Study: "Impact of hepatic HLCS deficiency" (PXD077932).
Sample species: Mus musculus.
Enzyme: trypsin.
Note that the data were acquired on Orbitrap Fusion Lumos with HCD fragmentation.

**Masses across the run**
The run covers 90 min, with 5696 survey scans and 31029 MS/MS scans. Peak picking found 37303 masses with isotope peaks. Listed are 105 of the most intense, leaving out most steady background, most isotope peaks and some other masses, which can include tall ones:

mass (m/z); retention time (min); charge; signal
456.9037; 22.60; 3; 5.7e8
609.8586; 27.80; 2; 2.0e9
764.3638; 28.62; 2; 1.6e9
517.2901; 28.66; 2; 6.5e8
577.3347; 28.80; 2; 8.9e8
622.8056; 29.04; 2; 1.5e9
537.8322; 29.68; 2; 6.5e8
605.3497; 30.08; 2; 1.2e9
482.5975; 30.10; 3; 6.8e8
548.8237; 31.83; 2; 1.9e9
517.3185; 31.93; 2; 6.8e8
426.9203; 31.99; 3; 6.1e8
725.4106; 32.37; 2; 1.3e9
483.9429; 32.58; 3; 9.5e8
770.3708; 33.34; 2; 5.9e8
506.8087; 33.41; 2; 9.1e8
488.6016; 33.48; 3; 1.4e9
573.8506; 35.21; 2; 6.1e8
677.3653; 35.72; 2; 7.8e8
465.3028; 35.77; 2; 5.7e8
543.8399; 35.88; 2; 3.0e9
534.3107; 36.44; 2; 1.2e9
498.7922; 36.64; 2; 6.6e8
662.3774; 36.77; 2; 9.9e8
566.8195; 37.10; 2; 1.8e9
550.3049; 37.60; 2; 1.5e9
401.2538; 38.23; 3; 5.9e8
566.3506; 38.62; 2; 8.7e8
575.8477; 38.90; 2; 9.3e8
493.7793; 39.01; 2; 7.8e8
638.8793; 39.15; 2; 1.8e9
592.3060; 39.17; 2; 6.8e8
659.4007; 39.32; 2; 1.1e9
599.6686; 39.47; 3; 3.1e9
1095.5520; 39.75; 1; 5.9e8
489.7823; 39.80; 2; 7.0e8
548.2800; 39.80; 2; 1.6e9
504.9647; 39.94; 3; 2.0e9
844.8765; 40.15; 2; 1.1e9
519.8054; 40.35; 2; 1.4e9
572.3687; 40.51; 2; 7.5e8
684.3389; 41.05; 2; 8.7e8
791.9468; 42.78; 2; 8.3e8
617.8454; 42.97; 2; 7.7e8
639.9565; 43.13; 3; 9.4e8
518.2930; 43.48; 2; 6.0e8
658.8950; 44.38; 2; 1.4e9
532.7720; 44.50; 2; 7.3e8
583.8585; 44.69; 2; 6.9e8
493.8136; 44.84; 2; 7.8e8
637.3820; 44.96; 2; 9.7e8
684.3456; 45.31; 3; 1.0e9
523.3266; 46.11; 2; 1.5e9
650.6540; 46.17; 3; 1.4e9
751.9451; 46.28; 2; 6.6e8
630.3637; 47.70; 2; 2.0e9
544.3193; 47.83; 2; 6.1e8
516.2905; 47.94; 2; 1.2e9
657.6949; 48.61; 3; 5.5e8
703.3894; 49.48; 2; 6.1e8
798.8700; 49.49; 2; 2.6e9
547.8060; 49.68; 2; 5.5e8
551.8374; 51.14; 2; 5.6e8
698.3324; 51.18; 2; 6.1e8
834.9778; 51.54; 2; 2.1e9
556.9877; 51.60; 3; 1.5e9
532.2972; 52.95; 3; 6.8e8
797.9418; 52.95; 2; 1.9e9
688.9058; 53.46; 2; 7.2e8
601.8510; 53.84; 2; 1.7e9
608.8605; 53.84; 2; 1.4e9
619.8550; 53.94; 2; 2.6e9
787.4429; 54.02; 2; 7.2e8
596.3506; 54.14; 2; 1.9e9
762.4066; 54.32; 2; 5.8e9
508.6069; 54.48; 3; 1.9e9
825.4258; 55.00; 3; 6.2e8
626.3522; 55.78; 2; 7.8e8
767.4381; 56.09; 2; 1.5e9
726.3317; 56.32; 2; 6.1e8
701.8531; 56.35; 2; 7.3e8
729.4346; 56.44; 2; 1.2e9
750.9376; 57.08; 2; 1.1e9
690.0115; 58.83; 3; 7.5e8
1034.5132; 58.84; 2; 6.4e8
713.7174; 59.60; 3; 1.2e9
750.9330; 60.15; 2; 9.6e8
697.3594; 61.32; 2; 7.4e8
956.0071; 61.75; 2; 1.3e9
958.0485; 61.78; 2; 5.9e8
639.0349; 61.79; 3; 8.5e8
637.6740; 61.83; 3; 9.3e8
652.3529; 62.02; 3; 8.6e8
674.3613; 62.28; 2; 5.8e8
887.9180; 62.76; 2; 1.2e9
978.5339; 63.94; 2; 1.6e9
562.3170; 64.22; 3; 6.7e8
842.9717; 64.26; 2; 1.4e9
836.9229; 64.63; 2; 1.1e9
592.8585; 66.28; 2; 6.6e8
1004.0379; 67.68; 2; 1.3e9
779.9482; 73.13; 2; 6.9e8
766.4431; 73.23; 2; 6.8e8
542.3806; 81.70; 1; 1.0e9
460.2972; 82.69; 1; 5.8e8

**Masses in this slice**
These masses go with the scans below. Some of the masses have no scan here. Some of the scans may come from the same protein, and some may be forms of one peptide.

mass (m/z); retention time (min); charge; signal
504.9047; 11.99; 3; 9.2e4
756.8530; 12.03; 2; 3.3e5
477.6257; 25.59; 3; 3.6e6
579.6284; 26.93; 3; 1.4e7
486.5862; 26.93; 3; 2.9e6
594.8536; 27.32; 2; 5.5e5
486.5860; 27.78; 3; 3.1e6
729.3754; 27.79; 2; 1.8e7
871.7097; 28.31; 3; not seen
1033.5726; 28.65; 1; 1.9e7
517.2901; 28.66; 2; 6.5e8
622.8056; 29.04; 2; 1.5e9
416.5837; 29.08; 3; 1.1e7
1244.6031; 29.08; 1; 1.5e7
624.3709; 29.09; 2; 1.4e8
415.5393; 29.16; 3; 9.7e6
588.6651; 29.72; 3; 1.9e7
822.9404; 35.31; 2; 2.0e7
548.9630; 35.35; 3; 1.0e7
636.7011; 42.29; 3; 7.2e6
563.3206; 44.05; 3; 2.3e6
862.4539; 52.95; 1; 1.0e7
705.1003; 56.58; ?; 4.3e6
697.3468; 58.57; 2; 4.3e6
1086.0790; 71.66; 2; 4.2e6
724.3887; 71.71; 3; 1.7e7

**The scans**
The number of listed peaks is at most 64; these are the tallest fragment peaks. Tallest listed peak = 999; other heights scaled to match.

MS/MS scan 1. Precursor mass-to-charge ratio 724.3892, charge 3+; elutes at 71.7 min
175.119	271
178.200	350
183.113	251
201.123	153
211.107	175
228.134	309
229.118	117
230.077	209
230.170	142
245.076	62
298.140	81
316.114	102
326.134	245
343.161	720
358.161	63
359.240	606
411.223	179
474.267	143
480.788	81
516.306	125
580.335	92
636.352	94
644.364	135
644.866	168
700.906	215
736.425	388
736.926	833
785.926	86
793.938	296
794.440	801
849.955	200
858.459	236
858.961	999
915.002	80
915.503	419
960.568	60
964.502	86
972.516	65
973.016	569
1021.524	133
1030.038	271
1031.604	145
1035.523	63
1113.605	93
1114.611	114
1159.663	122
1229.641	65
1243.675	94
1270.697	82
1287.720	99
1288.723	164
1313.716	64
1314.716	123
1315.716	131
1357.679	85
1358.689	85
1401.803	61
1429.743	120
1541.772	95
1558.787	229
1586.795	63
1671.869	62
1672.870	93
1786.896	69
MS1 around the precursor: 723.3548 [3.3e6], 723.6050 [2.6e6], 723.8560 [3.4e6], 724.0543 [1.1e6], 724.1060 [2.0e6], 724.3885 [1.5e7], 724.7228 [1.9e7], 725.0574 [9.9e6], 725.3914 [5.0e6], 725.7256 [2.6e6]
Call: LNDLEDALQQAK(tmt)EDLAR (near certain)
Protein: Keratin, type II cytoskeletal 1 (KRT1, P04264, Homo sapiens) (or a close relative), a common contaminant
Peak assignments: 175.12 -> y1, 359.24 -> y3, 474.27 -> y4, 960.57 -> y6, 480.79 -> y6++, 1031.60 -> y7, 516.31 -> y7++, 1159.66 -> y8, 580.34 -> y8++, 1287.72 -> y9, 644.36 -> y9++, 700.91 -> y10++, 736.43 -> y11++, 793.94 -> y12++, 858.46 -> y13++, 915.00 -> y14++, 972.52 -> y15++, 228.13 -> b2, 343.16 -> b3, 1270.70 -> y9-NH3, 849.96 -> y13-NH3++, 211.11 -> b2-NH3, 326.13 -> b3-NH3, 316.11 -> EDA internal, 358.16 -> DLE internal, 230.17 -> cleaved tag, 644.87 -> y9++ M+1

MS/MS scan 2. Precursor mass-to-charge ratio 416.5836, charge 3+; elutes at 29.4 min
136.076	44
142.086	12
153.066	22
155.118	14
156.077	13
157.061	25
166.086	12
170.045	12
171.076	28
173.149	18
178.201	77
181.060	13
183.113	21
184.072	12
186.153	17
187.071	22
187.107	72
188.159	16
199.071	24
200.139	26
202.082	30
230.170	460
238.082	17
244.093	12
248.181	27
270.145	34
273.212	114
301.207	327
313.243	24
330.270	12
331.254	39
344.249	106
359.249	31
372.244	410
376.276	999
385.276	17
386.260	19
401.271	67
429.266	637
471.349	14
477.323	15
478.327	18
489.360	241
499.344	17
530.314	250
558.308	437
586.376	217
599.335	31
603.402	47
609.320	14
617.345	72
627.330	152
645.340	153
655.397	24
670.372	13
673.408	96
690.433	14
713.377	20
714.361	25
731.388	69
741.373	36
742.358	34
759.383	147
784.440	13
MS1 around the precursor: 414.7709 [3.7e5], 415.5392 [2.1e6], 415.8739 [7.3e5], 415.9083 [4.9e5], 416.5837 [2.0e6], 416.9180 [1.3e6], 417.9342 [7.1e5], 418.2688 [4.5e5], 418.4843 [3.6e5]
Call: (tmt)-AAGESNLK(tmt) (near certain)
Protein: Aldehyde dehydrogenase X, mitochondrial (Aldh1b1, Q9CZS1)
Peak assignments: 376.28 -> y1, 489.36 -> y2, 603.40 -> y3, 690.43 -> y4, 301.21 -> b1, 372.24 -> b2, 429.27 -> b3, 558.31 -> b4, 645.34 -> b5, 759.38 -> b6, 359.25 -> y1-NH3, 471.35 -> y2-H2O, 586.38 -> y3-NH3, 673.41 -> y4-NH3, 627.33 -> b5-H2O, 741.37 -> b6-H2O, 742.36 -> b6-NH3, 273.21 -> a1, 344.25 -> a2, 401.27 -> a3, 530.31 -> a4, 617.35 -> a5, 731.39 -> a6, 184.07 -> SN-H2O internal, 187.07 -> GE internal, 202.08 -> SN internal, 230.17 -> cleaved tag

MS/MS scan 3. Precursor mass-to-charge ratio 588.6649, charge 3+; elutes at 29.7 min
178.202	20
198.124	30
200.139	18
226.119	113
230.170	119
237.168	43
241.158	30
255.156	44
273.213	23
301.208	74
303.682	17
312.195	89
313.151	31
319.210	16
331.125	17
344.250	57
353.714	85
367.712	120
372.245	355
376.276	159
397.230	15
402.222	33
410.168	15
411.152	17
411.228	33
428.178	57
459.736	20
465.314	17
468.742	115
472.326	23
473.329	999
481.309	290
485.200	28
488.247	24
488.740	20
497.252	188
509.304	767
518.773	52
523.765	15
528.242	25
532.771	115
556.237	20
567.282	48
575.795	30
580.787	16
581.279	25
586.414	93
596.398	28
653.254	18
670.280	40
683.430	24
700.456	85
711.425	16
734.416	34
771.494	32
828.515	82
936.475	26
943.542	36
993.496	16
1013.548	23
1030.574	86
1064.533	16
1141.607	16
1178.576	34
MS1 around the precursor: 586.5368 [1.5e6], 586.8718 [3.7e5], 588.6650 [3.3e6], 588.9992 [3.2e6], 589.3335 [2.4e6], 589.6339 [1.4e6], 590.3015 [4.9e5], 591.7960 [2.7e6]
Call: (tmt)-AAHPQSDGANLPK(tmt) (near certain)
Protein: Glycosylphosphatidylinositol-anchored high density lipoprotein-binding protein 1 (Gpihbp1, Q9D1N2)
Peak assignments: 376.28 -> y1, 473.33 -> y2, 237.17 -> y2++, 586.41 -> y3, 700.46 -> y4, 771.49 -> y5, 828.52 -> y6, 943.54 -> y7, 1030.57 -> y8, 301.21 -> b1, 372.25 -> b2, 509.30 -> b3, 255.16 -> b3++, 303.68 -> b4++, 734.42 -> b5, 367.71 -> b5++, 411.23 -> b6++, 936.48 -> b7, 468.74 -> b7++, 993.50 -> b8, 497.25 -> b8++, 1064.53 -> b9, 532.77 -> b9++, 1178.58 -> b10, 683.43 -> y4-NH3, 1013.55 -> y8-NH3, 1141.61 -> y9-NH3, 402.22 -> b6-H2O++, 459.74 -> b7-H2O++, 488.25 -> b8-H2O++, 488.74 -> b8-NH3++, 523.77 -> b9-H2O++, 580.79 -> b10-H2O++, 581.28 -> b10-NH3++, 273.21 -> a1, 344.25 -> a2, 481.31 -> a3, 198.12 -> PQ-CO internal, 226.12 -> PQ internal, 313.15 -> PQS internal, 331.13 -> QSD internal, 428.18 -> PQSD internal, 485.20 -> PQSDG internal, 556.24 -> PQSDGA internal, 230.17 -> cleaved tag

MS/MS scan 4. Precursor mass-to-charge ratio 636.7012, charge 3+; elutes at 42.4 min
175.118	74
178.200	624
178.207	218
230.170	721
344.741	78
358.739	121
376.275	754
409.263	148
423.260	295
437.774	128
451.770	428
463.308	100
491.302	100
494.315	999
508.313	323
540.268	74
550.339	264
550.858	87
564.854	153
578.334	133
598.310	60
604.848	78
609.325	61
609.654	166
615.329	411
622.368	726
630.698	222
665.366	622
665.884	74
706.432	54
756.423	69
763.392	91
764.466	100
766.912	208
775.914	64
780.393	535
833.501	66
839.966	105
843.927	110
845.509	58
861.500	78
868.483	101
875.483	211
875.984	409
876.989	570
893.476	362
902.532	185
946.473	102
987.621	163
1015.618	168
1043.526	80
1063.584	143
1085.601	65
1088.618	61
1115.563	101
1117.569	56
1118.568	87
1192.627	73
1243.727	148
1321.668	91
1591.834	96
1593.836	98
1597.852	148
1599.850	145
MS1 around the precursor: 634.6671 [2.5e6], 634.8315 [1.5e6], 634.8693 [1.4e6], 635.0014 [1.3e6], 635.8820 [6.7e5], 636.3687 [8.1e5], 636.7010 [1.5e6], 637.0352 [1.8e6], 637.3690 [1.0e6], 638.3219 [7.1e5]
Call: (tmt)-K(tmt)EEGIIDSSDK(tmt) (near certain)
Protein: Eukaryotic translation initiation factor 5 (Eif5, P59325)
Peak assignments: 376.28 -> y1, 491.30 -> y2, 578.33 -> y3, 665.37 -> y4, 780.39 -> y5, 893.48 -> y6, 1063.58 -> y8, 1192.63 -> y9, 1321.67 -> y10, 358.74 -> b2++, 845.51 -> b3, 423.26 -> b3++, 902.53 -> b4, 451.77 -> b4++, 1015.62 -> b5, 508.31 -> b5++, 564.85 -> b6++, 1243.73 -> b7, 622.37 -> b7++, 665.88 -> b8++, 766.91 -> b10++, 987.62 -> a5, 630.70 -> prec-H2O+++, 230.17 -> cleaved tag

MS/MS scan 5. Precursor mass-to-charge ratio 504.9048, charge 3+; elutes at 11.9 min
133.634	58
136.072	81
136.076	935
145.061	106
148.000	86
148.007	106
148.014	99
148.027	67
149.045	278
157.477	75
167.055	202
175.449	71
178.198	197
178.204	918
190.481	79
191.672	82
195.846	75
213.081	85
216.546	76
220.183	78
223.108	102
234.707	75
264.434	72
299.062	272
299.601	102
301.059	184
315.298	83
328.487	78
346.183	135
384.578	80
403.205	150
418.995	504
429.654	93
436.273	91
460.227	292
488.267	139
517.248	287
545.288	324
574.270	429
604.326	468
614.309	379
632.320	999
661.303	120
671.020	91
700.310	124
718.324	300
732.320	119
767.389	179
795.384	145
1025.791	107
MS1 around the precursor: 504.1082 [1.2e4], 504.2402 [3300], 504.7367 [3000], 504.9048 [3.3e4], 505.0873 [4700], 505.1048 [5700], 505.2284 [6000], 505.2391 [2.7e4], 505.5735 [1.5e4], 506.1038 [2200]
Call: (tmt)-GSGGGSYGSGGGGGGGR (near certain)
Protein: Keratin, type II cytoskeletal 1 (KRT1, P04264, Homo sapiens) (or a close relative), a common contaminant
Peak assignments: 346.18 -> y4, 403.21 -> y5, 460.23 -> y6, 517.25 -> y7, 574.27 -> y8, 661.30 -> y9, 718.32 -> y10, 488.27 -> b4, 545.29 -> b5, 632.32 -> b6, 795.38 -> b7, 700.31 -> y10-H2O, 614.31 -> b6-H2O, 604.33 -> a6, 767.39 -> a7, 145.06 -> SG internal, 136.08 -> Y immonium

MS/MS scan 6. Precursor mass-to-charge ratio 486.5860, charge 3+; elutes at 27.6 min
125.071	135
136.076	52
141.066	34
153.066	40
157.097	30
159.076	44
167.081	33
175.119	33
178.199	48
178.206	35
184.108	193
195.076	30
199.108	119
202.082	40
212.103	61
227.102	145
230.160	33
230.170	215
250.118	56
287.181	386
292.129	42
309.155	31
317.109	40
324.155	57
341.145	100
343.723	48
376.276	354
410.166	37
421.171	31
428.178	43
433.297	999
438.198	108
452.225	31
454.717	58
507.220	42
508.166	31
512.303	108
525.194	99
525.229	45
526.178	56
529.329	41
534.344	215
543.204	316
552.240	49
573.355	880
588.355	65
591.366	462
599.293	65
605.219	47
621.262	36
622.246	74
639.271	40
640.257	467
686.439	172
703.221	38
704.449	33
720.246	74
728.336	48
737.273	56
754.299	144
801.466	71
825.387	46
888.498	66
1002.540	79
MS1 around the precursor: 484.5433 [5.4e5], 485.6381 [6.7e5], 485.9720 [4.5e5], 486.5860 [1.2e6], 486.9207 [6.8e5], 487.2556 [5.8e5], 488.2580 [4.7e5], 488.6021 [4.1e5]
Call: NPPENSDIGTGK(tmt) (near certain)
Protein: Eukaryotic translation initiation factor 5 (Eif5, P59325)
Peak assignments: 376.28 -> y1, 433.30 -> y2, 534.34 -> y3, 591.37 -> y4, 704.45 -> y5, 212.10 -> b2, 309.16 -> b3, 438.20 -> b4, 552.24 -> b5, 639.27 -> b6, 754.30 -> b7, 573.36 -> y4-H2O, 287.18 -> y4-H2O++, 686.44 -> y5-H2O, 343.72 -> y5-H2O++, 801.47 -> y6-H2O, 888.50 -> y7-H2O, 1002.54 -> y8-H2O, 195.08 -> b2-NH3, 292.13 -> b3-NH3, 421.17 -> b4-NH3, 621.26 -> b6-H2O, 622.25 -> b6-NH3, 737.27 -> b7-NH3, 184.11 -> a2, 141.07 -> GT-H2O internal, 159.08 -> GT internal, 199.11 -> PE-CO internal, 202.08 -> NS internal, 227.10 -> PE internal, 317.11 -> NSD internal, 324.16 -> PPE internal, 341.15 -> PEN internal, 428.18 -> PENS internal, 525.23 -> PPENS internal, 543.20 -> PENSD internal, 640.26 -> PPENSD internal, 230.17 -> cleaved tag

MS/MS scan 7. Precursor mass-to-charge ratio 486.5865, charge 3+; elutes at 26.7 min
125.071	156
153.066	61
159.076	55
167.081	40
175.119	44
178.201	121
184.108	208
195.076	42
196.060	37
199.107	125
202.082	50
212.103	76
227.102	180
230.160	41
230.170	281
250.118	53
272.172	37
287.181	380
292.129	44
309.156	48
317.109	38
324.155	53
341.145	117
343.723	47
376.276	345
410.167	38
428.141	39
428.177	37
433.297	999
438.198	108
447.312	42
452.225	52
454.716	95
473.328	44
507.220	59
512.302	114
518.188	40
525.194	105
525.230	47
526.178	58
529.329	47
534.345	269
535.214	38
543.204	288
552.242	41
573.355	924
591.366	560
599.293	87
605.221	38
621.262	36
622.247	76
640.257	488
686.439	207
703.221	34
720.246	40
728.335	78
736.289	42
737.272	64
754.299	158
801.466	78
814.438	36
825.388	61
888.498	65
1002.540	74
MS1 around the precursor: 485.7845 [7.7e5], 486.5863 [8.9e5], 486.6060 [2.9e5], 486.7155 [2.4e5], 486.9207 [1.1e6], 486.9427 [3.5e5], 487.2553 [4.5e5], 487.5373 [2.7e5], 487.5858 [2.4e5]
Same precursor as scan 6. Shared peaks include scan 6's b3, b4, b5, b7, y1, y2, y3 and y4.
Call: NPPENSDIGTGK(tmt) (near certain)
Protein: Eukaryotic translation initiation factor 5 (Eif5, P59325)
Peak assignments: 376.28 -> y1, 433.30 -> y2, 534.35 -> y3, 591.37 -> y4, 212.10 -> b2, 309.16 -> b3, 438.20 -> b4, 552.24 -> b5, 754.30 -> b7, 573.36 -> y4-H2O, 287.18 -> y4-H2O++, 686.44 -> y5-H2O, 343.72 -> y5-H2O++, 801.47 -> y6-H2O, 888.50 -> y7-H2O, 1002.54 -> y8-H2O, 195.08 -> b2-NH3, 292.13 -> b3-NH3, 535.21 -> b5-NH3, 621.26 -> b6-H2O, 622.25 -> b6-NH3, 736.29 -> b7-H2O, 737.27 -> b7-NH3, 184.11 -> a2, 159.08 -> GT internal, 199.11 -> PE-CO internal, 202.08 -> NS internal, 227.10 -> PE internal, 317.11 -> NSD internal, 324.16 -> PPE internal, 341.15 -> PEN internal, 428.18 -> PENS internal, 525.23 -> PPENS internal, 543.20 -> PENSD internal, 640.26 -> PPENSD internal, 230.17 -> cleaved tag

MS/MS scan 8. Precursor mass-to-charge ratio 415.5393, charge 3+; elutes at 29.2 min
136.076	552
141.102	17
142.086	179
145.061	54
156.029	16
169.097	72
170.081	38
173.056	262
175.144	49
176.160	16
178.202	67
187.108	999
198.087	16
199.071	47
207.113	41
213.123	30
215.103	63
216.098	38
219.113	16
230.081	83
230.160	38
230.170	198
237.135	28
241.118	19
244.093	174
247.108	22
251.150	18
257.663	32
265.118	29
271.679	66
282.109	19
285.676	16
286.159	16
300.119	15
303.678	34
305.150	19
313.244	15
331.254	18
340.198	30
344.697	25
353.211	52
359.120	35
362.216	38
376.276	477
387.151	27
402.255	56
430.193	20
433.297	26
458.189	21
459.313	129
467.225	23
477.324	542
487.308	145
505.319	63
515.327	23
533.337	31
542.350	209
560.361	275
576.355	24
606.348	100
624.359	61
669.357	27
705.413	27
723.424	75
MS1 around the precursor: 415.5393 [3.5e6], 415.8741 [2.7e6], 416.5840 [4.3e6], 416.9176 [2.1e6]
Call: DVDGAYM(ox)TK(tmt) (near certain)
Protein: Keratin, type II cytoskeletal 1 (KRT1, P04264, Homo sapiens) (or a close relative), a common contaminant
Peak assignments: 376.28 -> y1, 477.32 -> y2, 624.36 -> y3, 215.10 -> b2, 387.15 -> b4, 458.19 -> b5, 459.31 -> y2-H2O, 230.16 -> y2-H2O++, 560.36 -> y3-CH4SO, 606.35 -> y3-H2O, 303.68 -> y3-H2O++, 723.42 -> y4-CH4SO, 187.11 -> a2, 430.19 -> a5, 145.06 -> DG-CO internal, 173.06 -> DG internal, 244.09 -> DGA internal, 136.08 -> Y immonium, 230.17 -> cleaved tag

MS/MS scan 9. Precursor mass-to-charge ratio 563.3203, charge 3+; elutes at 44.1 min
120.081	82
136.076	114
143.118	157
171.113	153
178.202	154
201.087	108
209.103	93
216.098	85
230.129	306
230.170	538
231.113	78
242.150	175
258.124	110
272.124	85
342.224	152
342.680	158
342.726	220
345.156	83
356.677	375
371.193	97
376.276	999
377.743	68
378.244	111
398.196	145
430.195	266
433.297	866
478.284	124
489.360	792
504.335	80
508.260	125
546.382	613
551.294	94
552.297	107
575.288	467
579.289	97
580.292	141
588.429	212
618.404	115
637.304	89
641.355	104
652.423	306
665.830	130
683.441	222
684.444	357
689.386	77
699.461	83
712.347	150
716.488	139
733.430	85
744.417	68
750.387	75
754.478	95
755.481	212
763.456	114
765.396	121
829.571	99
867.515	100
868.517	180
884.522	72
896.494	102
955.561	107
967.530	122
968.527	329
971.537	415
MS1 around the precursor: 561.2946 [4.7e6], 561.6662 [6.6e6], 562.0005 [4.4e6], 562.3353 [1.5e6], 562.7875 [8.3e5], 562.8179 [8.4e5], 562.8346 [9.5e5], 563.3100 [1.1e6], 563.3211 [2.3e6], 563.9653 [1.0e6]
Call: (tmt)-ETDHM(ox)LQVLK(tmt) (near certain)
Protein: Utrophin (Utrn, E9Q6R7)
Peak assignments: 376.28 -> y1, 489.36 -> y2, 588.43 -> y3, 716.49 -> y4, 829.57 -> y5, 575.29 -> b3, 712.35 -> b4, 356.68 -> b4++, 430.20 -> b5++, 699.46 -> y4-NH3, 230.17 -> cleaved tag

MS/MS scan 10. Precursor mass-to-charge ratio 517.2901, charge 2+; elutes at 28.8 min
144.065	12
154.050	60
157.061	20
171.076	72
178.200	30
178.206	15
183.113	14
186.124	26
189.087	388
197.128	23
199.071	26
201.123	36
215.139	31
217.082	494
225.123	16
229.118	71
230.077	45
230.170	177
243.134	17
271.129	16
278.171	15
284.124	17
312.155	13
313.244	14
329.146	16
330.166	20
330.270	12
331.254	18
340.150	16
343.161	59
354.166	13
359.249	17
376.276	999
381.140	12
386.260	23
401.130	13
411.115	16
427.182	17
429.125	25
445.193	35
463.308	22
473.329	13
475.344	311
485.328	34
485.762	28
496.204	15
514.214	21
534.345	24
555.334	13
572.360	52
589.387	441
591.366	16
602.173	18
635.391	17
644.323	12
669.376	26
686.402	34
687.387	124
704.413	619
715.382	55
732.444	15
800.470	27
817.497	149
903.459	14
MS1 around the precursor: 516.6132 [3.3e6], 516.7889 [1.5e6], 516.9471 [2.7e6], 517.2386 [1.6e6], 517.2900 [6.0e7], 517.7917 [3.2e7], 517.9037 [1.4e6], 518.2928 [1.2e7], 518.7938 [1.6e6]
Call: SEIDNVK(tmt) (near certain)
Protein: Keratin, type II cytoskeletal 1 (KRT1, P04264, Homo sapiens) (or a close relative), a common contaminant
Peak assignments: 376.28 -> y1, 475.34 -> y2, 589.39 -> y3, 704.41 -> y4, 817.50 -> y5, 217.08 -> b2, 330.17 -> b3, 445.19 -> b4, 359.25 -> y1-NH3, 572.36 -> y3-NH3, 686.40 -> y4-H2O, 687.39 -> y4-NH3, 800.47 -> y5-NH3, 199.07 -> b2-H2O, 312.16 -> b3-H2O, 427.18 -> b4-H2O, 189.09 -> a2, 201.12 -> ID-CO internal, 215.14 -> EI-CO internal, 225.12 -> EI-H2O internal, 229.12 -> ID internal, 230.08 -> DN internal, 243.13 -> EI internal, 329.15 -> DNV internal, 343.16 -> IDN internal, 230.17 -> cleaved tag

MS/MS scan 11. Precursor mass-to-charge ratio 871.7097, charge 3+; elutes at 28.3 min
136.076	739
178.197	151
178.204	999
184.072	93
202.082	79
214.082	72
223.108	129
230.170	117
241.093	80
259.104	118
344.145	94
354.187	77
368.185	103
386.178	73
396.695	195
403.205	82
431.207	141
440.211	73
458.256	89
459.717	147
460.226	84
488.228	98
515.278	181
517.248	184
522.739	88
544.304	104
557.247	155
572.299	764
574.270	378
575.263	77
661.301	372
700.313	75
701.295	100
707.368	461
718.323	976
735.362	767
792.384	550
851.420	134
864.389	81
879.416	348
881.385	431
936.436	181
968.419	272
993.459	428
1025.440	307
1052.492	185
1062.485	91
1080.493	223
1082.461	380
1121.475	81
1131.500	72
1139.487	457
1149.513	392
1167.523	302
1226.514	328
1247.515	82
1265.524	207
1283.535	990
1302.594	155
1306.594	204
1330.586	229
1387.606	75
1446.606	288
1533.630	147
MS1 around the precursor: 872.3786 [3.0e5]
Compared with scan 5, this peptide measures about 1100.41 Da heavier. Shared peaks include scan 5's y5, y6, y7, y8, y9 and y10. Moved by the same mass: that scan's y4 to 1446.61 (y18 here).
Call: (tmt)-GGGGGGYGSGGSSYGSGGGSYGSGGGGGGGR (near certain)
Protein: Keratin, type II cytoskeletal 1 (KRT1, P04264, Homo sapiens) (or a close relative), a common contaminant
Peak assignments: 403.21 -> y5, 460.23 -> y6, 517.25 -> y7, 574.27 -> y8, 661.30 -> y9, 718.32 -> y10, 881.39 -> y11, 968.42 -> y12, 1025.44 -> y13, 1082.46 -> y14, 1139.49 -> y15, 1226.51 -> y16, 1283.54 -> y17, 1446.61 -> y18, 1533.63 -> y19, 458.26 -> b4, 515.28 -> b5, 572.30 -> b6, 735.36 -> b7, 792.38 -> b8, 879.42 -> b9, 936.44 -> b10, 993.46 -> b11, 1080.49 -> b12, 1167.52 -> b13, 1330.59 -> b14, 1387.61 -> b15, 386.18 -> y5-NH3, 557.25 -> y8-NH3, 700.31 -> y10-H2O, 701.30 -> y10-NH3, 1121.48 -> y15-H2O, 1265.52 -> y17-H2O, 1062.49 -> b12-H2O, 1149.51 -> b13-H2O, 544.30 -> a6, 707.37 -> a7, 851.42 -> a9, 1052.49 -> a12, 1302.59 -> a14, 184.07 -> GSG-H2O internal, 202.08 -> GSG internal, 259.10 -> GSGG internal, 136.08 -> Y immonium, 230.17 -> cleaved tag

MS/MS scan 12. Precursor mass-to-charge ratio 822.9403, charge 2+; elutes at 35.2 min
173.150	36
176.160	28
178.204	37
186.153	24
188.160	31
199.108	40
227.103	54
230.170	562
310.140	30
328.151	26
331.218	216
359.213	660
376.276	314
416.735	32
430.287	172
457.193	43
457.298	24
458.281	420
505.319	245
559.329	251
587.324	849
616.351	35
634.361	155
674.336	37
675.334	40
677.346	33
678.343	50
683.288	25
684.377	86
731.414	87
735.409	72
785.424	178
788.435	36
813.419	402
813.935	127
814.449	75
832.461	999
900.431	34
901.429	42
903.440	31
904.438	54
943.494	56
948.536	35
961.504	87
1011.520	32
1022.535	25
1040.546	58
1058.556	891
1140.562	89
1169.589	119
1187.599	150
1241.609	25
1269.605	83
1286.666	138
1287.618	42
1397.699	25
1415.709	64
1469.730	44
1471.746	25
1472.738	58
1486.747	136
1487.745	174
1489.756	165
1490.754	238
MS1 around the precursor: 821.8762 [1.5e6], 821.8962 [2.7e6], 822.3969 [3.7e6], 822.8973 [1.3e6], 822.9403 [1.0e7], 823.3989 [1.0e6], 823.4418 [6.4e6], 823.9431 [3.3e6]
Call: (tmt)-EVEPEPTEEK(tmt) (near certain)
Protein: Eukaryotic translation initiation factor 2 subunit 2 (Eif2s2, Q99L45)
Peak assignments: 376.28 -> y1, 505.32 -> y2, 634.36 -> y3, 735.41 -> y4, 832.46 -> y5, 416.74 -> y5++, 961.50 -> y6, 1058.56 -> y7, 1187.60 -> y8, 1286.67 -> y9, 359.21 -> b1, 458.28 -> b2, 587.32 -> b3, 684.38 -> b4, 813.42 -> b5, 1011.52 -> b7, 1140.56 -> b8, 1269.61 -> b9, 616.35 -> y3-H2O, 814.45 -> y5-H2O, 943.49 -> y6-H2O, 1040.55 -> y7-H2O, 1169.59 -> y8-H2O, 331.22 -> a1, 430.29 -> a2, 559.33 -> a3, 785.42 -> a5, 1241.61 -> a9, 813.94 -> prec-H2O++, 199.11 -> PT internal, 227.10 -> EP internal, 310.14 -> EPT-H2O internal, 328.15 -> EPT internal, 457.19 -> EPTE internal, 683.29 -> PEPTEE internal, 230.17 -> cleaved tag

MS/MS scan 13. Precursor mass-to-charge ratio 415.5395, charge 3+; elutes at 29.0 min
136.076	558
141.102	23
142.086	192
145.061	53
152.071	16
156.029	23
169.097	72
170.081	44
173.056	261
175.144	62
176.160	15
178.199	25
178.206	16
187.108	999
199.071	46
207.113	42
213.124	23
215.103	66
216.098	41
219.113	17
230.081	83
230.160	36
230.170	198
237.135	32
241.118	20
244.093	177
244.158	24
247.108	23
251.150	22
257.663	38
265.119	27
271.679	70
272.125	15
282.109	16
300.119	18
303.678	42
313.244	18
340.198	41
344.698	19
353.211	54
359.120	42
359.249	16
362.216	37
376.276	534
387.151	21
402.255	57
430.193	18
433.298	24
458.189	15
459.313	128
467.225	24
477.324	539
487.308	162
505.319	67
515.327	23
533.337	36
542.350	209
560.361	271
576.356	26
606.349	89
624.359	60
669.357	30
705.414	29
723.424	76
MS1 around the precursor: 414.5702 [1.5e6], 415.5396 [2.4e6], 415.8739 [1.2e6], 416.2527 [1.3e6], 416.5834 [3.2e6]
The same precursor as scan 8 and at about the same time. Recurring here: that scan's b2, b4, b5, y1, y2 and y3.
Call: DVDGAYM(ox)TK(tmt) (near certain)
Protein: Keratin, type II cytoskeletal 1 (KRT1, P04264, Homo sapiens) (or a close relative), a common contaminant
Peak assignments: 376.28 -> y1, 477.32 -> y2, 624.36 -> y3, 215.10 -> b2, 387.15 -> b4, 458.19 -> b5, 359.25 -> y1-NH3, 459.31 -> y2-H2O, 230.16 -> y2-H2O++, 560.36 -> y3-CH4SO, 606.35 -> y3-H2O, 303.68 -> y3-H2O++, 723.42 -> y4-CH4SO, 187.11 -> a2, 430.19 -> a5, 145.06 -> DG-CO internal, 173.06 -> DG internal, 244.09 -> DGA internal, 272.13 -> VDG internal, 136.08 -> Y immonium, 230.17 -> cleaved tag

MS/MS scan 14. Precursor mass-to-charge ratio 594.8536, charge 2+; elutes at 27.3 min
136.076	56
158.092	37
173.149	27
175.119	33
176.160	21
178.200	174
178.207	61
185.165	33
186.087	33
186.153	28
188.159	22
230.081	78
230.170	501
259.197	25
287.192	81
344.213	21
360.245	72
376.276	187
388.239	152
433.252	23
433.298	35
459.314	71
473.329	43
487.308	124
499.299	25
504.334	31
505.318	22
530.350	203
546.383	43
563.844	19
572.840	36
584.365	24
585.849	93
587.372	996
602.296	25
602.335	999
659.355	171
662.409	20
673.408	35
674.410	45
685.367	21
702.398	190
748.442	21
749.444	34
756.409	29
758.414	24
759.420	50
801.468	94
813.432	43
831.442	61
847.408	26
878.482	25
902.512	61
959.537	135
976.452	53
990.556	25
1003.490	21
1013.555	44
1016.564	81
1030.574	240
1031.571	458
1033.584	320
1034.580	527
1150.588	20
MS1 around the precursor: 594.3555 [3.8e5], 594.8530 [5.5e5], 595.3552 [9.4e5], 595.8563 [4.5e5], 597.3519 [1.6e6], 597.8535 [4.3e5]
Call: (tmt)-GTVDGPGK(tmt) (near certain)
Protein: Double-stranded RNA-specific adenosine deaminase (Adar, Q99MU3)
Peak assignments: 376.28 -> y1, 433.30 -> y2, 530.35 -> y3, 587.37 -> y4, 702.40 -> y5, 801.47 -> y6, 902.51 -> y7, 287.19 -> b1, 388.24 -> b2, 487.31 -> b3, 602.34 -> b4, 659.36 -> b5, 756.41 -> b6, 813.43 -> b7, 685.37 -> y5-NH3, 259.20 -> a1, 360.25 -> a2, 459.31 -> a3, 585.85 -> prec-H2O++, 230.17 -> cleaved tag

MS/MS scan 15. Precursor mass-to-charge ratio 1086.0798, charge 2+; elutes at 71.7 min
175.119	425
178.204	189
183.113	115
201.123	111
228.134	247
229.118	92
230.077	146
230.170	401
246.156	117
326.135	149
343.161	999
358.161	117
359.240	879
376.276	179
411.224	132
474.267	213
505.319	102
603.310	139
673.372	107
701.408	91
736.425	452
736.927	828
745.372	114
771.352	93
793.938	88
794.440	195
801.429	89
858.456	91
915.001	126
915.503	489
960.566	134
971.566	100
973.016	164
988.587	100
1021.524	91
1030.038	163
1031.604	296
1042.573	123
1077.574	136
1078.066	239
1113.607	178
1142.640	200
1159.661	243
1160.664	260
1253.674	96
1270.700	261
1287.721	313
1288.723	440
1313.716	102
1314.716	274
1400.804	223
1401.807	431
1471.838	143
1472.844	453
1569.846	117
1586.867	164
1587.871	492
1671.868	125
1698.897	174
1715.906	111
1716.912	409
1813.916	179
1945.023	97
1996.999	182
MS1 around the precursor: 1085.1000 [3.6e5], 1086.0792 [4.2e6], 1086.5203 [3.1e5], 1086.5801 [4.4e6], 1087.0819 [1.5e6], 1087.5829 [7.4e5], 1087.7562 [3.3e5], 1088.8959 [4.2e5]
Same neutral mass as scan 1, in a different charge state and at about the same time. Recurring here: scan 1's y6, y7, y8, y9, y11++, y12++, y13++ and y14++.
Call: LNDLEDALQQAK(tmt)EDLAR (near certain)
Protein: Keratin, type II cytoskeletal 1 (KRT1, P04264, Homo sapiens) (or a close relative), a common contaminant
Peak assignments: 175.12 -> y1, 246.16 -> y2, 359.24 -> y3, 474.27 -> y4, 603.31 -> y5, 960.57 -> y6, 1031.60 -> y7, 1159.66 -> y8, 1287.72 -> y9, 1400.80 -> y10, 1471.84 -> y11, 736.43 -> y11++, 1586.87 -> y12, 793.94 -> y12++, 1715.91 -> y13, 858.46 -> y13++, 915.00 -> y14++, 228.13 -> b2, 343.16 -> b3, 771.35 -> b7, 1142.64 -> y8-NH3, 1270.70 -> y9-NH3, 1569.85 -> y12-NH3, 1698.90 -> y13-NH3, 326.14 -> b3-NH3, 1077.57 -> prec-NH3++, 201.12 -> DL-CO internal, 229.12 -> DL internal, 230.08 -> ND internal, 358.16 -> DLE internal, 673.37 -> AK(tmt)ED internal, 230.17 -> cleaved tag, 1078.07 -> prec-NH3++ M+1, 1160.66 -> y8 M+1, 1288.72 -> y9 M+1

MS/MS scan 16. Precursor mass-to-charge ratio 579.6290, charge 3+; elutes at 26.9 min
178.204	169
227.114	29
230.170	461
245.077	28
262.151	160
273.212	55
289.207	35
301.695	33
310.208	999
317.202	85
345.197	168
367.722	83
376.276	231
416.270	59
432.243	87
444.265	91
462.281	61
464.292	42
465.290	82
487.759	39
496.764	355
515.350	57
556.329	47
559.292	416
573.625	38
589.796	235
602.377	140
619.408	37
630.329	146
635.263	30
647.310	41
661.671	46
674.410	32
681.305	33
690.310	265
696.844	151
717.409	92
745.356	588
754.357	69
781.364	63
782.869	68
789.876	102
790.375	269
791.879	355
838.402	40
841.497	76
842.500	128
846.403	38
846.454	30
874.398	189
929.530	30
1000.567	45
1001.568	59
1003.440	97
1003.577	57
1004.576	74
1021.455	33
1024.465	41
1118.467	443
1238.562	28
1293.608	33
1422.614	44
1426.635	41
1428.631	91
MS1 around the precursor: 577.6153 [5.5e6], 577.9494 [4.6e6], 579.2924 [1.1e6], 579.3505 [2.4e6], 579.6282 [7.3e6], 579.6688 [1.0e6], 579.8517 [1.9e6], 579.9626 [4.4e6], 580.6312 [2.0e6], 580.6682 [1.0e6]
Call: (tmt)-DVDADEEDSRK(tmt) (near certain)
Protein: Eukaryotic translation initiation factor 2 subunit 2 (Eif2s2, Q99L45)
Peak assignments: 376.28 -> y1, 619.41 -> y3, 310.21 -> y3++, 367.72 -> y4++, 432.24 -> y5++, 496.76 -> y6++, 589.80 -> y8++, 1293.61 -> y9, 647.31 -> y9++, 696.84 -> y10++, 345.20 -> b1, 444.27 -> b2, 559.29 -> b3, 630.33 -> b4, 745.36 -> b5, 874.40 -> b6, 1003.44 -> b7, 1118.47 -> b8, 681.31 -> b10++, 515.35 -> y2-NH3, 602.38 -> y3-NH3, 301.70 -> y3-NH3++, 717.41 -> y4-NH3, 846.45 -> y5-NH3, 487.76 -> y6-H2O++, 317.20 -> a1, 416.27 -> a2, 846.40 -> a6, 573.63 -> prec-H2O+++, 245.08 -> DE internal, 230.17 -> cleaved tag

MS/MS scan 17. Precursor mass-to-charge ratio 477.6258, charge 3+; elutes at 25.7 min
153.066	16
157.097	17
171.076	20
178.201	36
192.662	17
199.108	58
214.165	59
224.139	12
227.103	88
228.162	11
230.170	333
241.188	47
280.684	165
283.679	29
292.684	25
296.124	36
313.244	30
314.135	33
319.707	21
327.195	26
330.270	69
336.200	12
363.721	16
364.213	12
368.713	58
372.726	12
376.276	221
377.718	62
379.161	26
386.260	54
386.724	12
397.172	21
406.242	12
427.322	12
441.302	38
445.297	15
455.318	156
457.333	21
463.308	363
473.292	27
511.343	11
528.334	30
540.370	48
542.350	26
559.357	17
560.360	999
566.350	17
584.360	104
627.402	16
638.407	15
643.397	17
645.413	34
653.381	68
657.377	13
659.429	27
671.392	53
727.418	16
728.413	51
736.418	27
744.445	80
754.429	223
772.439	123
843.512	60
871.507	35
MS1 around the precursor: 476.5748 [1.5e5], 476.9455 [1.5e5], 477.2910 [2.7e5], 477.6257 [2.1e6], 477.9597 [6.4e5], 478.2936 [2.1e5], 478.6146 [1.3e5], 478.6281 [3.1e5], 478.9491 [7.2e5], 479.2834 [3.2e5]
Call: K(tmt)PESTVPSK(tmt) (very likely)
Protein: Intracellular hyaluronan-binding protein 4 (Habp4, Q9JKS5)
Peak assignments: 376.28 -> y1, 463.31 -> y2, 560.36 -> y3, 280.68 -> y3++, 659.43 -> y4, 455.32 -> b2, 228.16 -> b2++, 584.36 -> b3, 292.68 -> b3++, 671.39 -> b4, 336.20 -> b4++, 772.44 -> b5, 386.72 -> b5++, 871.51 -> b6, 445.30 -> y2-H2O, 542.35 -> y3-H2O, 566.35 -> b3-H2O, 283.68 -> b3-H2O++, 653.38 -> b4-H2O, 327.20 -> b4-H2O++, 754.43 -> b5-H2O, 377.72 -> b5-H2O++, 330.27 -> a1, 427.32 -> a2, 643.40 -> a4, 744.45 -> a5, 843.51 -> a6, 199.11 -> PE-CO internal, 227.10 -> PE internal, 296.12 -> PES-H2O internal, 314.14 -> PES internal, 230.17 -> cleaved tag

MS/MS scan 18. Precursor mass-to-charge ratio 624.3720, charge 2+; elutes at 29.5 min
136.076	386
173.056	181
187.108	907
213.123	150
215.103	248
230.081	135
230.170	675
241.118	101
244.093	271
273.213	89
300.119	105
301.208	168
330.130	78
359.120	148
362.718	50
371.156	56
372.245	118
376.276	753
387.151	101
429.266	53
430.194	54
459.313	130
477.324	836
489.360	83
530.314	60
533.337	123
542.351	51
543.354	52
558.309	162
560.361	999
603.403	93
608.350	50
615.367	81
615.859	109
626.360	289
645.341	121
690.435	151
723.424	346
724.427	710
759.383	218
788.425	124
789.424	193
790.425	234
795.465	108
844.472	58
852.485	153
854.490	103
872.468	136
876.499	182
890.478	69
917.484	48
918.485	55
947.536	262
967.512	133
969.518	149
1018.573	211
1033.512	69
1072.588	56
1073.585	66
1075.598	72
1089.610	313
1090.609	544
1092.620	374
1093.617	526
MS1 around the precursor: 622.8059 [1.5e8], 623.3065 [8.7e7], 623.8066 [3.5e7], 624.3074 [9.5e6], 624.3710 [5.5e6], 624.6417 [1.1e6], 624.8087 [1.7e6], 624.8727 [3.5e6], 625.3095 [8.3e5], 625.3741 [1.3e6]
The same neutral mass as scan 2, in a different charge state and at about the same time. The peaks in common include that scan's b3, b4, b5, b6, y1, y2, y3 and y4.
Call: (tmt)-AAGESNLK(tmt) (near certain)
Protein: Aldehyde dehydrogenase X, mitochondrial (Aldh1b1, Q9CZS1)
Peak assignments: 376.28 -> y1, 489.36 -> y2, 603.40 -> y3, 690.44 -> y4, 876.50 -> y6, 947.54 -> y7, 301.21 -> b1, 372.25 -> b2, 429.27 -> b3, 558.31 -> b4, 645.34 -> b5, 759.38 -> b6, 872.47 -> b7, 273.21 -> a1, 530.31 -> a4, 844.47 -> a7, 615.37 -> prec-H2O++, 615.86 -> prec-NH3++, 230.17 -> cleaved tag

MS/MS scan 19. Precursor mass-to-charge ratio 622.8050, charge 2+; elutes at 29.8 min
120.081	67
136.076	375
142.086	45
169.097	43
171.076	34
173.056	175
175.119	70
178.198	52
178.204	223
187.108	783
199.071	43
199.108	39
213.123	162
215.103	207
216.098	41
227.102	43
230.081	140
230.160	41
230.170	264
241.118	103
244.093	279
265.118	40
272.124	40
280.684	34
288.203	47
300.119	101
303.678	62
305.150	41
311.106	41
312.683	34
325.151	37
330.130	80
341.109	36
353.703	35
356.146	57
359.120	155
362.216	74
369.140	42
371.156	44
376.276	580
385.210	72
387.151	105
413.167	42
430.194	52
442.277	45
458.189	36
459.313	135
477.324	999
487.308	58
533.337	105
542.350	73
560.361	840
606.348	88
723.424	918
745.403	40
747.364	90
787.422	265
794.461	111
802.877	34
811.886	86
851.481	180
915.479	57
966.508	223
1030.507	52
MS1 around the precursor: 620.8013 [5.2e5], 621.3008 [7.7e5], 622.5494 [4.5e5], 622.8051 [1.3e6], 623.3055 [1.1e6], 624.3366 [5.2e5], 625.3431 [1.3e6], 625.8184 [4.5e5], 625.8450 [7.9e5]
The same neutral mass as scan 8, in a different charge state. Shared peaks include scan 8's b2, b4, b5, y1 and y2.
Call: DVDGAYM(ox)TK(tmt) (near certain)
Protein: Keratin, type II cytoskeletal 1 (KRT1, P04264, Homo sapiens) (or a close relative), a common contaminant
Peak assignments: 376.28 -> y1, 477.32 -> y2, 787.42 -> y4, 915.48 -> y6, 1030.51 -> y7, 215.10 -> b2, 330.13 -> b3, 387.15 -> b4, 458.19 -> b5, 459.31 -> y2-H2O, 560.36 -> y3-CH4SO, 606.35 -> y3-H2O, 723.42 -> y4-CH4SO, 385.21 -> y4-H2O++, 794.46 -> y5-CH4SO, 851.48 -> y6-CH4SO, 966.51 -> y7-CH4SO, 369.14 -> b4-H2O, 187.11 -> a2, 430.19 -> a5, 173.06 -> DG internal, 244.09 -> DGA internal, 272.12 -> VDG internal, 311.11 -> YM(ox) internal, 136.08 -> Y immonium, 230.17 -> cleaved tag

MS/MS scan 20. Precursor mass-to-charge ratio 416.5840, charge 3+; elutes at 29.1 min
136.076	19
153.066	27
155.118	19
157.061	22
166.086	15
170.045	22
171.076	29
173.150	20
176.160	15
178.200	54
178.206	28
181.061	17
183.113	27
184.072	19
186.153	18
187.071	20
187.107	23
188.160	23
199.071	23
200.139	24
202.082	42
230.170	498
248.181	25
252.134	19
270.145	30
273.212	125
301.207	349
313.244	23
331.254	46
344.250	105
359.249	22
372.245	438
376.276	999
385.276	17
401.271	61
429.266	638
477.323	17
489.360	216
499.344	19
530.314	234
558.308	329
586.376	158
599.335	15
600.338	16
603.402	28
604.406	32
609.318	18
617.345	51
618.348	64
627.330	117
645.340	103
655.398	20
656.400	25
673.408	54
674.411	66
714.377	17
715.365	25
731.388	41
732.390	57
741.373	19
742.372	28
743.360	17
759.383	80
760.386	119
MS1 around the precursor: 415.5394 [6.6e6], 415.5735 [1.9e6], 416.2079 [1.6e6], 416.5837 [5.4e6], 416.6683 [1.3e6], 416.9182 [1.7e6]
The same neutral mass as scan 18, at another charge and at about the same time. Shared peaks include scan 18's b2, b3, b4, b5, b6, y1, y2 and y3.
Call: (tmt)-AAGESNLK(tmt) (near certain)
Protein: Aldehyde dehydrogenase X, mitochondrial (Aldh1b1, Q9CZS1)
Peak assignments: 376.28 -> y1, 489.36 -> y2, 603.40 -> y3, 301.21 -> b1, 372.25 -> b2, 429.27 -> b3, 558.31 -> b4, 645.34 -> b5, 759.38 -> b6, 359.25 -> y1-NH3, 586.38 -> y3-NH3, 673.41 -> y4-NH3, 627.33 -> b5-H2O, 741.37 -> b6-H2O, 273.21 -> a1, 344.25 -> a2, 401.27 -> a3, 530.31 -> a4, 617.35 -> a5, 731.39 -> a6, 184.07 -> SN-H2O internal, 187.07 -> GE internal, 202.08 -> SN internal, 230.17 -> cleaved tag

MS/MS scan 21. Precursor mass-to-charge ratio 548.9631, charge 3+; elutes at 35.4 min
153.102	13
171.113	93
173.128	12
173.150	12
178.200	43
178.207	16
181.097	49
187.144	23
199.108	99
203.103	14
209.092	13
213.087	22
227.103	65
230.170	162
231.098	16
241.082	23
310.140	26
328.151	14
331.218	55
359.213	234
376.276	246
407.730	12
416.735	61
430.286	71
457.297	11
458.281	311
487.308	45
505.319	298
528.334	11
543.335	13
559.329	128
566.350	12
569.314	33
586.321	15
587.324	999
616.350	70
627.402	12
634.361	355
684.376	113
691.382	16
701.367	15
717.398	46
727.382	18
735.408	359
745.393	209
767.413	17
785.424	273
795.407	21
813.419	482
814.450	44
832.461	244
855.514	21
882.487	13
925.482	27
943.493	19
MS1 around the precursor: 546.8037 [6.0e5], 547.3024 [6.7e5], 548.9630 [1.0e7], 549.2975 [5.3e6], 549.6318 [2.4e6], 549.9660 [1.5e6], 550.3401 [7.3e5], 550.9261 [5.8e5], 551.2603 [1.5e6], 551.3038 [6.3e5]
Same neutral mass as scan 12, in a different charge state and at about the same time. Shared peaks include that scan's b4, b5, y1, y2, y3, y4, y5 and y5++.
Call: (tmt)-EVEPEPTEEK(tmt) (near certain)
Protein: Eukaryotic translation initiation factor 2 subunit 2 (Eif2s2, Q99L45)
Peak assignments: 376.28 -> y1, 505.32 -> y2, 634.36 -> y3, 735.41 -> y4, 832.46 -> y5, 416.74 -> y5++, 359.21 -> b1, 458.28 -> b2, 587.32 -> b3, 684.38 -> b4, 813.42 -> b5, 487.31 -> y2-H2O, 616.35 -> y3-H2O, 717.40 -> y4-H2O, 814.45 -> y5-H2O, 407.73 -> y5-H2O++, 943.49 -> y6-H2O, 569.31 -> b3-H2O, 795.41 -> b5-H2O, 331.22 -> a1, 430.29 -> a2, 559.33 -> a3, 785.42 -> a5, 171.11 -> PT-CO internal, 181.10 -> PT-H2O internal, 199.11 -> PT internal, 203.10 -> TE-CO internal, 209.09 -> EP-H2O internal, 213.09 -> TE-H2O internal, 227.10 -> EP internal, 231.10 -> TE internal, 310.14 -> EPT-H2O internal, 328.15 -> EPT internal, 230.17 -> cleaved tag

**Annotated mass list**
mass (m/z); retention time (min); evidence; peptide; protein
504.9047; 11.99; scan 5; (tmt)-GSGGGSYGSGGGGGGGR; KRT1 of Homo sapiens (or a close relative), a contaminant
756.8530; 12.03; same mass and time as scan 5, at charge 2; (tmt)-GSGGGSYGSGGGGGGGR; KRT1 of Homo sapiens (or a close relative), a contaminant
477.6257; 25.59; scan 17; K(tmt)PESTVPSK(tmt); Habp4
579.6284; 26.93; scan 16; (tmt)-DVDADEEDSRK(tmt); Eif2s2
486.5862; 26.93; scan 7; NPPENSDIGTGK(tmt); Eif5
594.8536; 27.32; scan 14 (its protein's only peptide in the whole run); (tmt)-GTVDGPGK(tmt); Adar (rests on one peptide)
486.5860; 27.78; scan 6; NPPENSDIGTGK(tmt); Eif5
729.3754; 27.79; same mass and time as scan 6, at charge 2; NPPENSDIGTGK(tmt); Eif5
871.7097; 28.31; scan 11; (tmt)-GGGGGGYGSGGSSYGSGGGSYGSGGGGGGGR; KRT1 of Homo sapiens (or a close relative), a contaminant
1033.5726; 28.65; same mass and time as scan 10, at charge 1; SEIDNVK(tmt); KRT1 of Homo sapiens (or a close relative), a contaminant
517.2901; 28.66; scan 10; SEIDNVK(tmt); KRT1 of Homo sapiens (or a close relative), a contaminant
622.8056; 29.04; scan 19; DVDGAYM(ox)TK(tmt); KRT1 of Homo sapiens (or a close relative), a contaminant
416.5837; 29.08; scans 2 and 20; (tmt)-AAGESNLK(tmt); Aldh1b1
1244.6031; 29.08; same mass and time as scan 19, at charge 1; DVDGAYM(ox)TK(tmt); KRT1 of Homo sapiens (or a close relative), a contaminant
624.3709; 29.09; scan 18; (tmt)-AAGESNLK(tmt); Aldh1b1
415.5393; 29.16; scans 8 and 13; DVDGAYM(ox)TK(tmt); KRT1 of Homo sapiens (or a close relative), a contaminant
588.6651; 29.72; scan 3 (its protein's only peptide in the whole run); (tmt)-AAHPQSDGANLPK(tmt); Gpihbp1 (rests on one peptide)
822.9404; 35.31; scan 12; (tmt)-EVEPEPTEEK(tmt); Eif2s2
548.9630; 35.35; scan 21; (tmt)-EVEPEPTEEK(tmt); Eif2s2
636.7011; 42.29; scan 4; (tmt)-K(tmt)EEGIIDSSDK(tmt); Eif5
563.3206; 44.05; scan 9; (tmt)-ETDHM(ox)LQVLK(tmt); Utrn
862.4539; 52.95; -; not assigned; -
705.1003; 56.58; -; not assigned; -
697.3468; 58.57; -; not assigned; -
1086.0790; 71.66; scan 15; LNDLEDALQQAK(tmt)EDLAR; KRT1 of Homo sapiens (or a close relative), a contaminant
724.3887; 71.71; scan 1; LNDLEDALQQAK(tmt)EDLAR; KRT1 of Homo sapiens (or a close relative), a contaminant

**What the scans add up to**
- Scans 1, 5, 8, 10, 11, 13, 15 and 19: 5 peptides of Keratin, type II cytoskeletal 1 (KRT1, P04264, Homo sapiens), a common contaminant. These scans cover residues 290-298, 410-416, 444-460 and 519-549 of its 644 residues.
- Scans 4, 6 and 7: 2 peptides of Eukaryotic translation initiation factor 5 (Eif5, P59325). These scans cover residues 144-155 and 249-259 of its 429 residues.
- Scans 12, 16 and 21: 2 peptides of Eukaryotic translation initiation factor 2 subunit 2 (Eif2s2, Q99L45). These scans cover residues 43-63 of its 331 residues.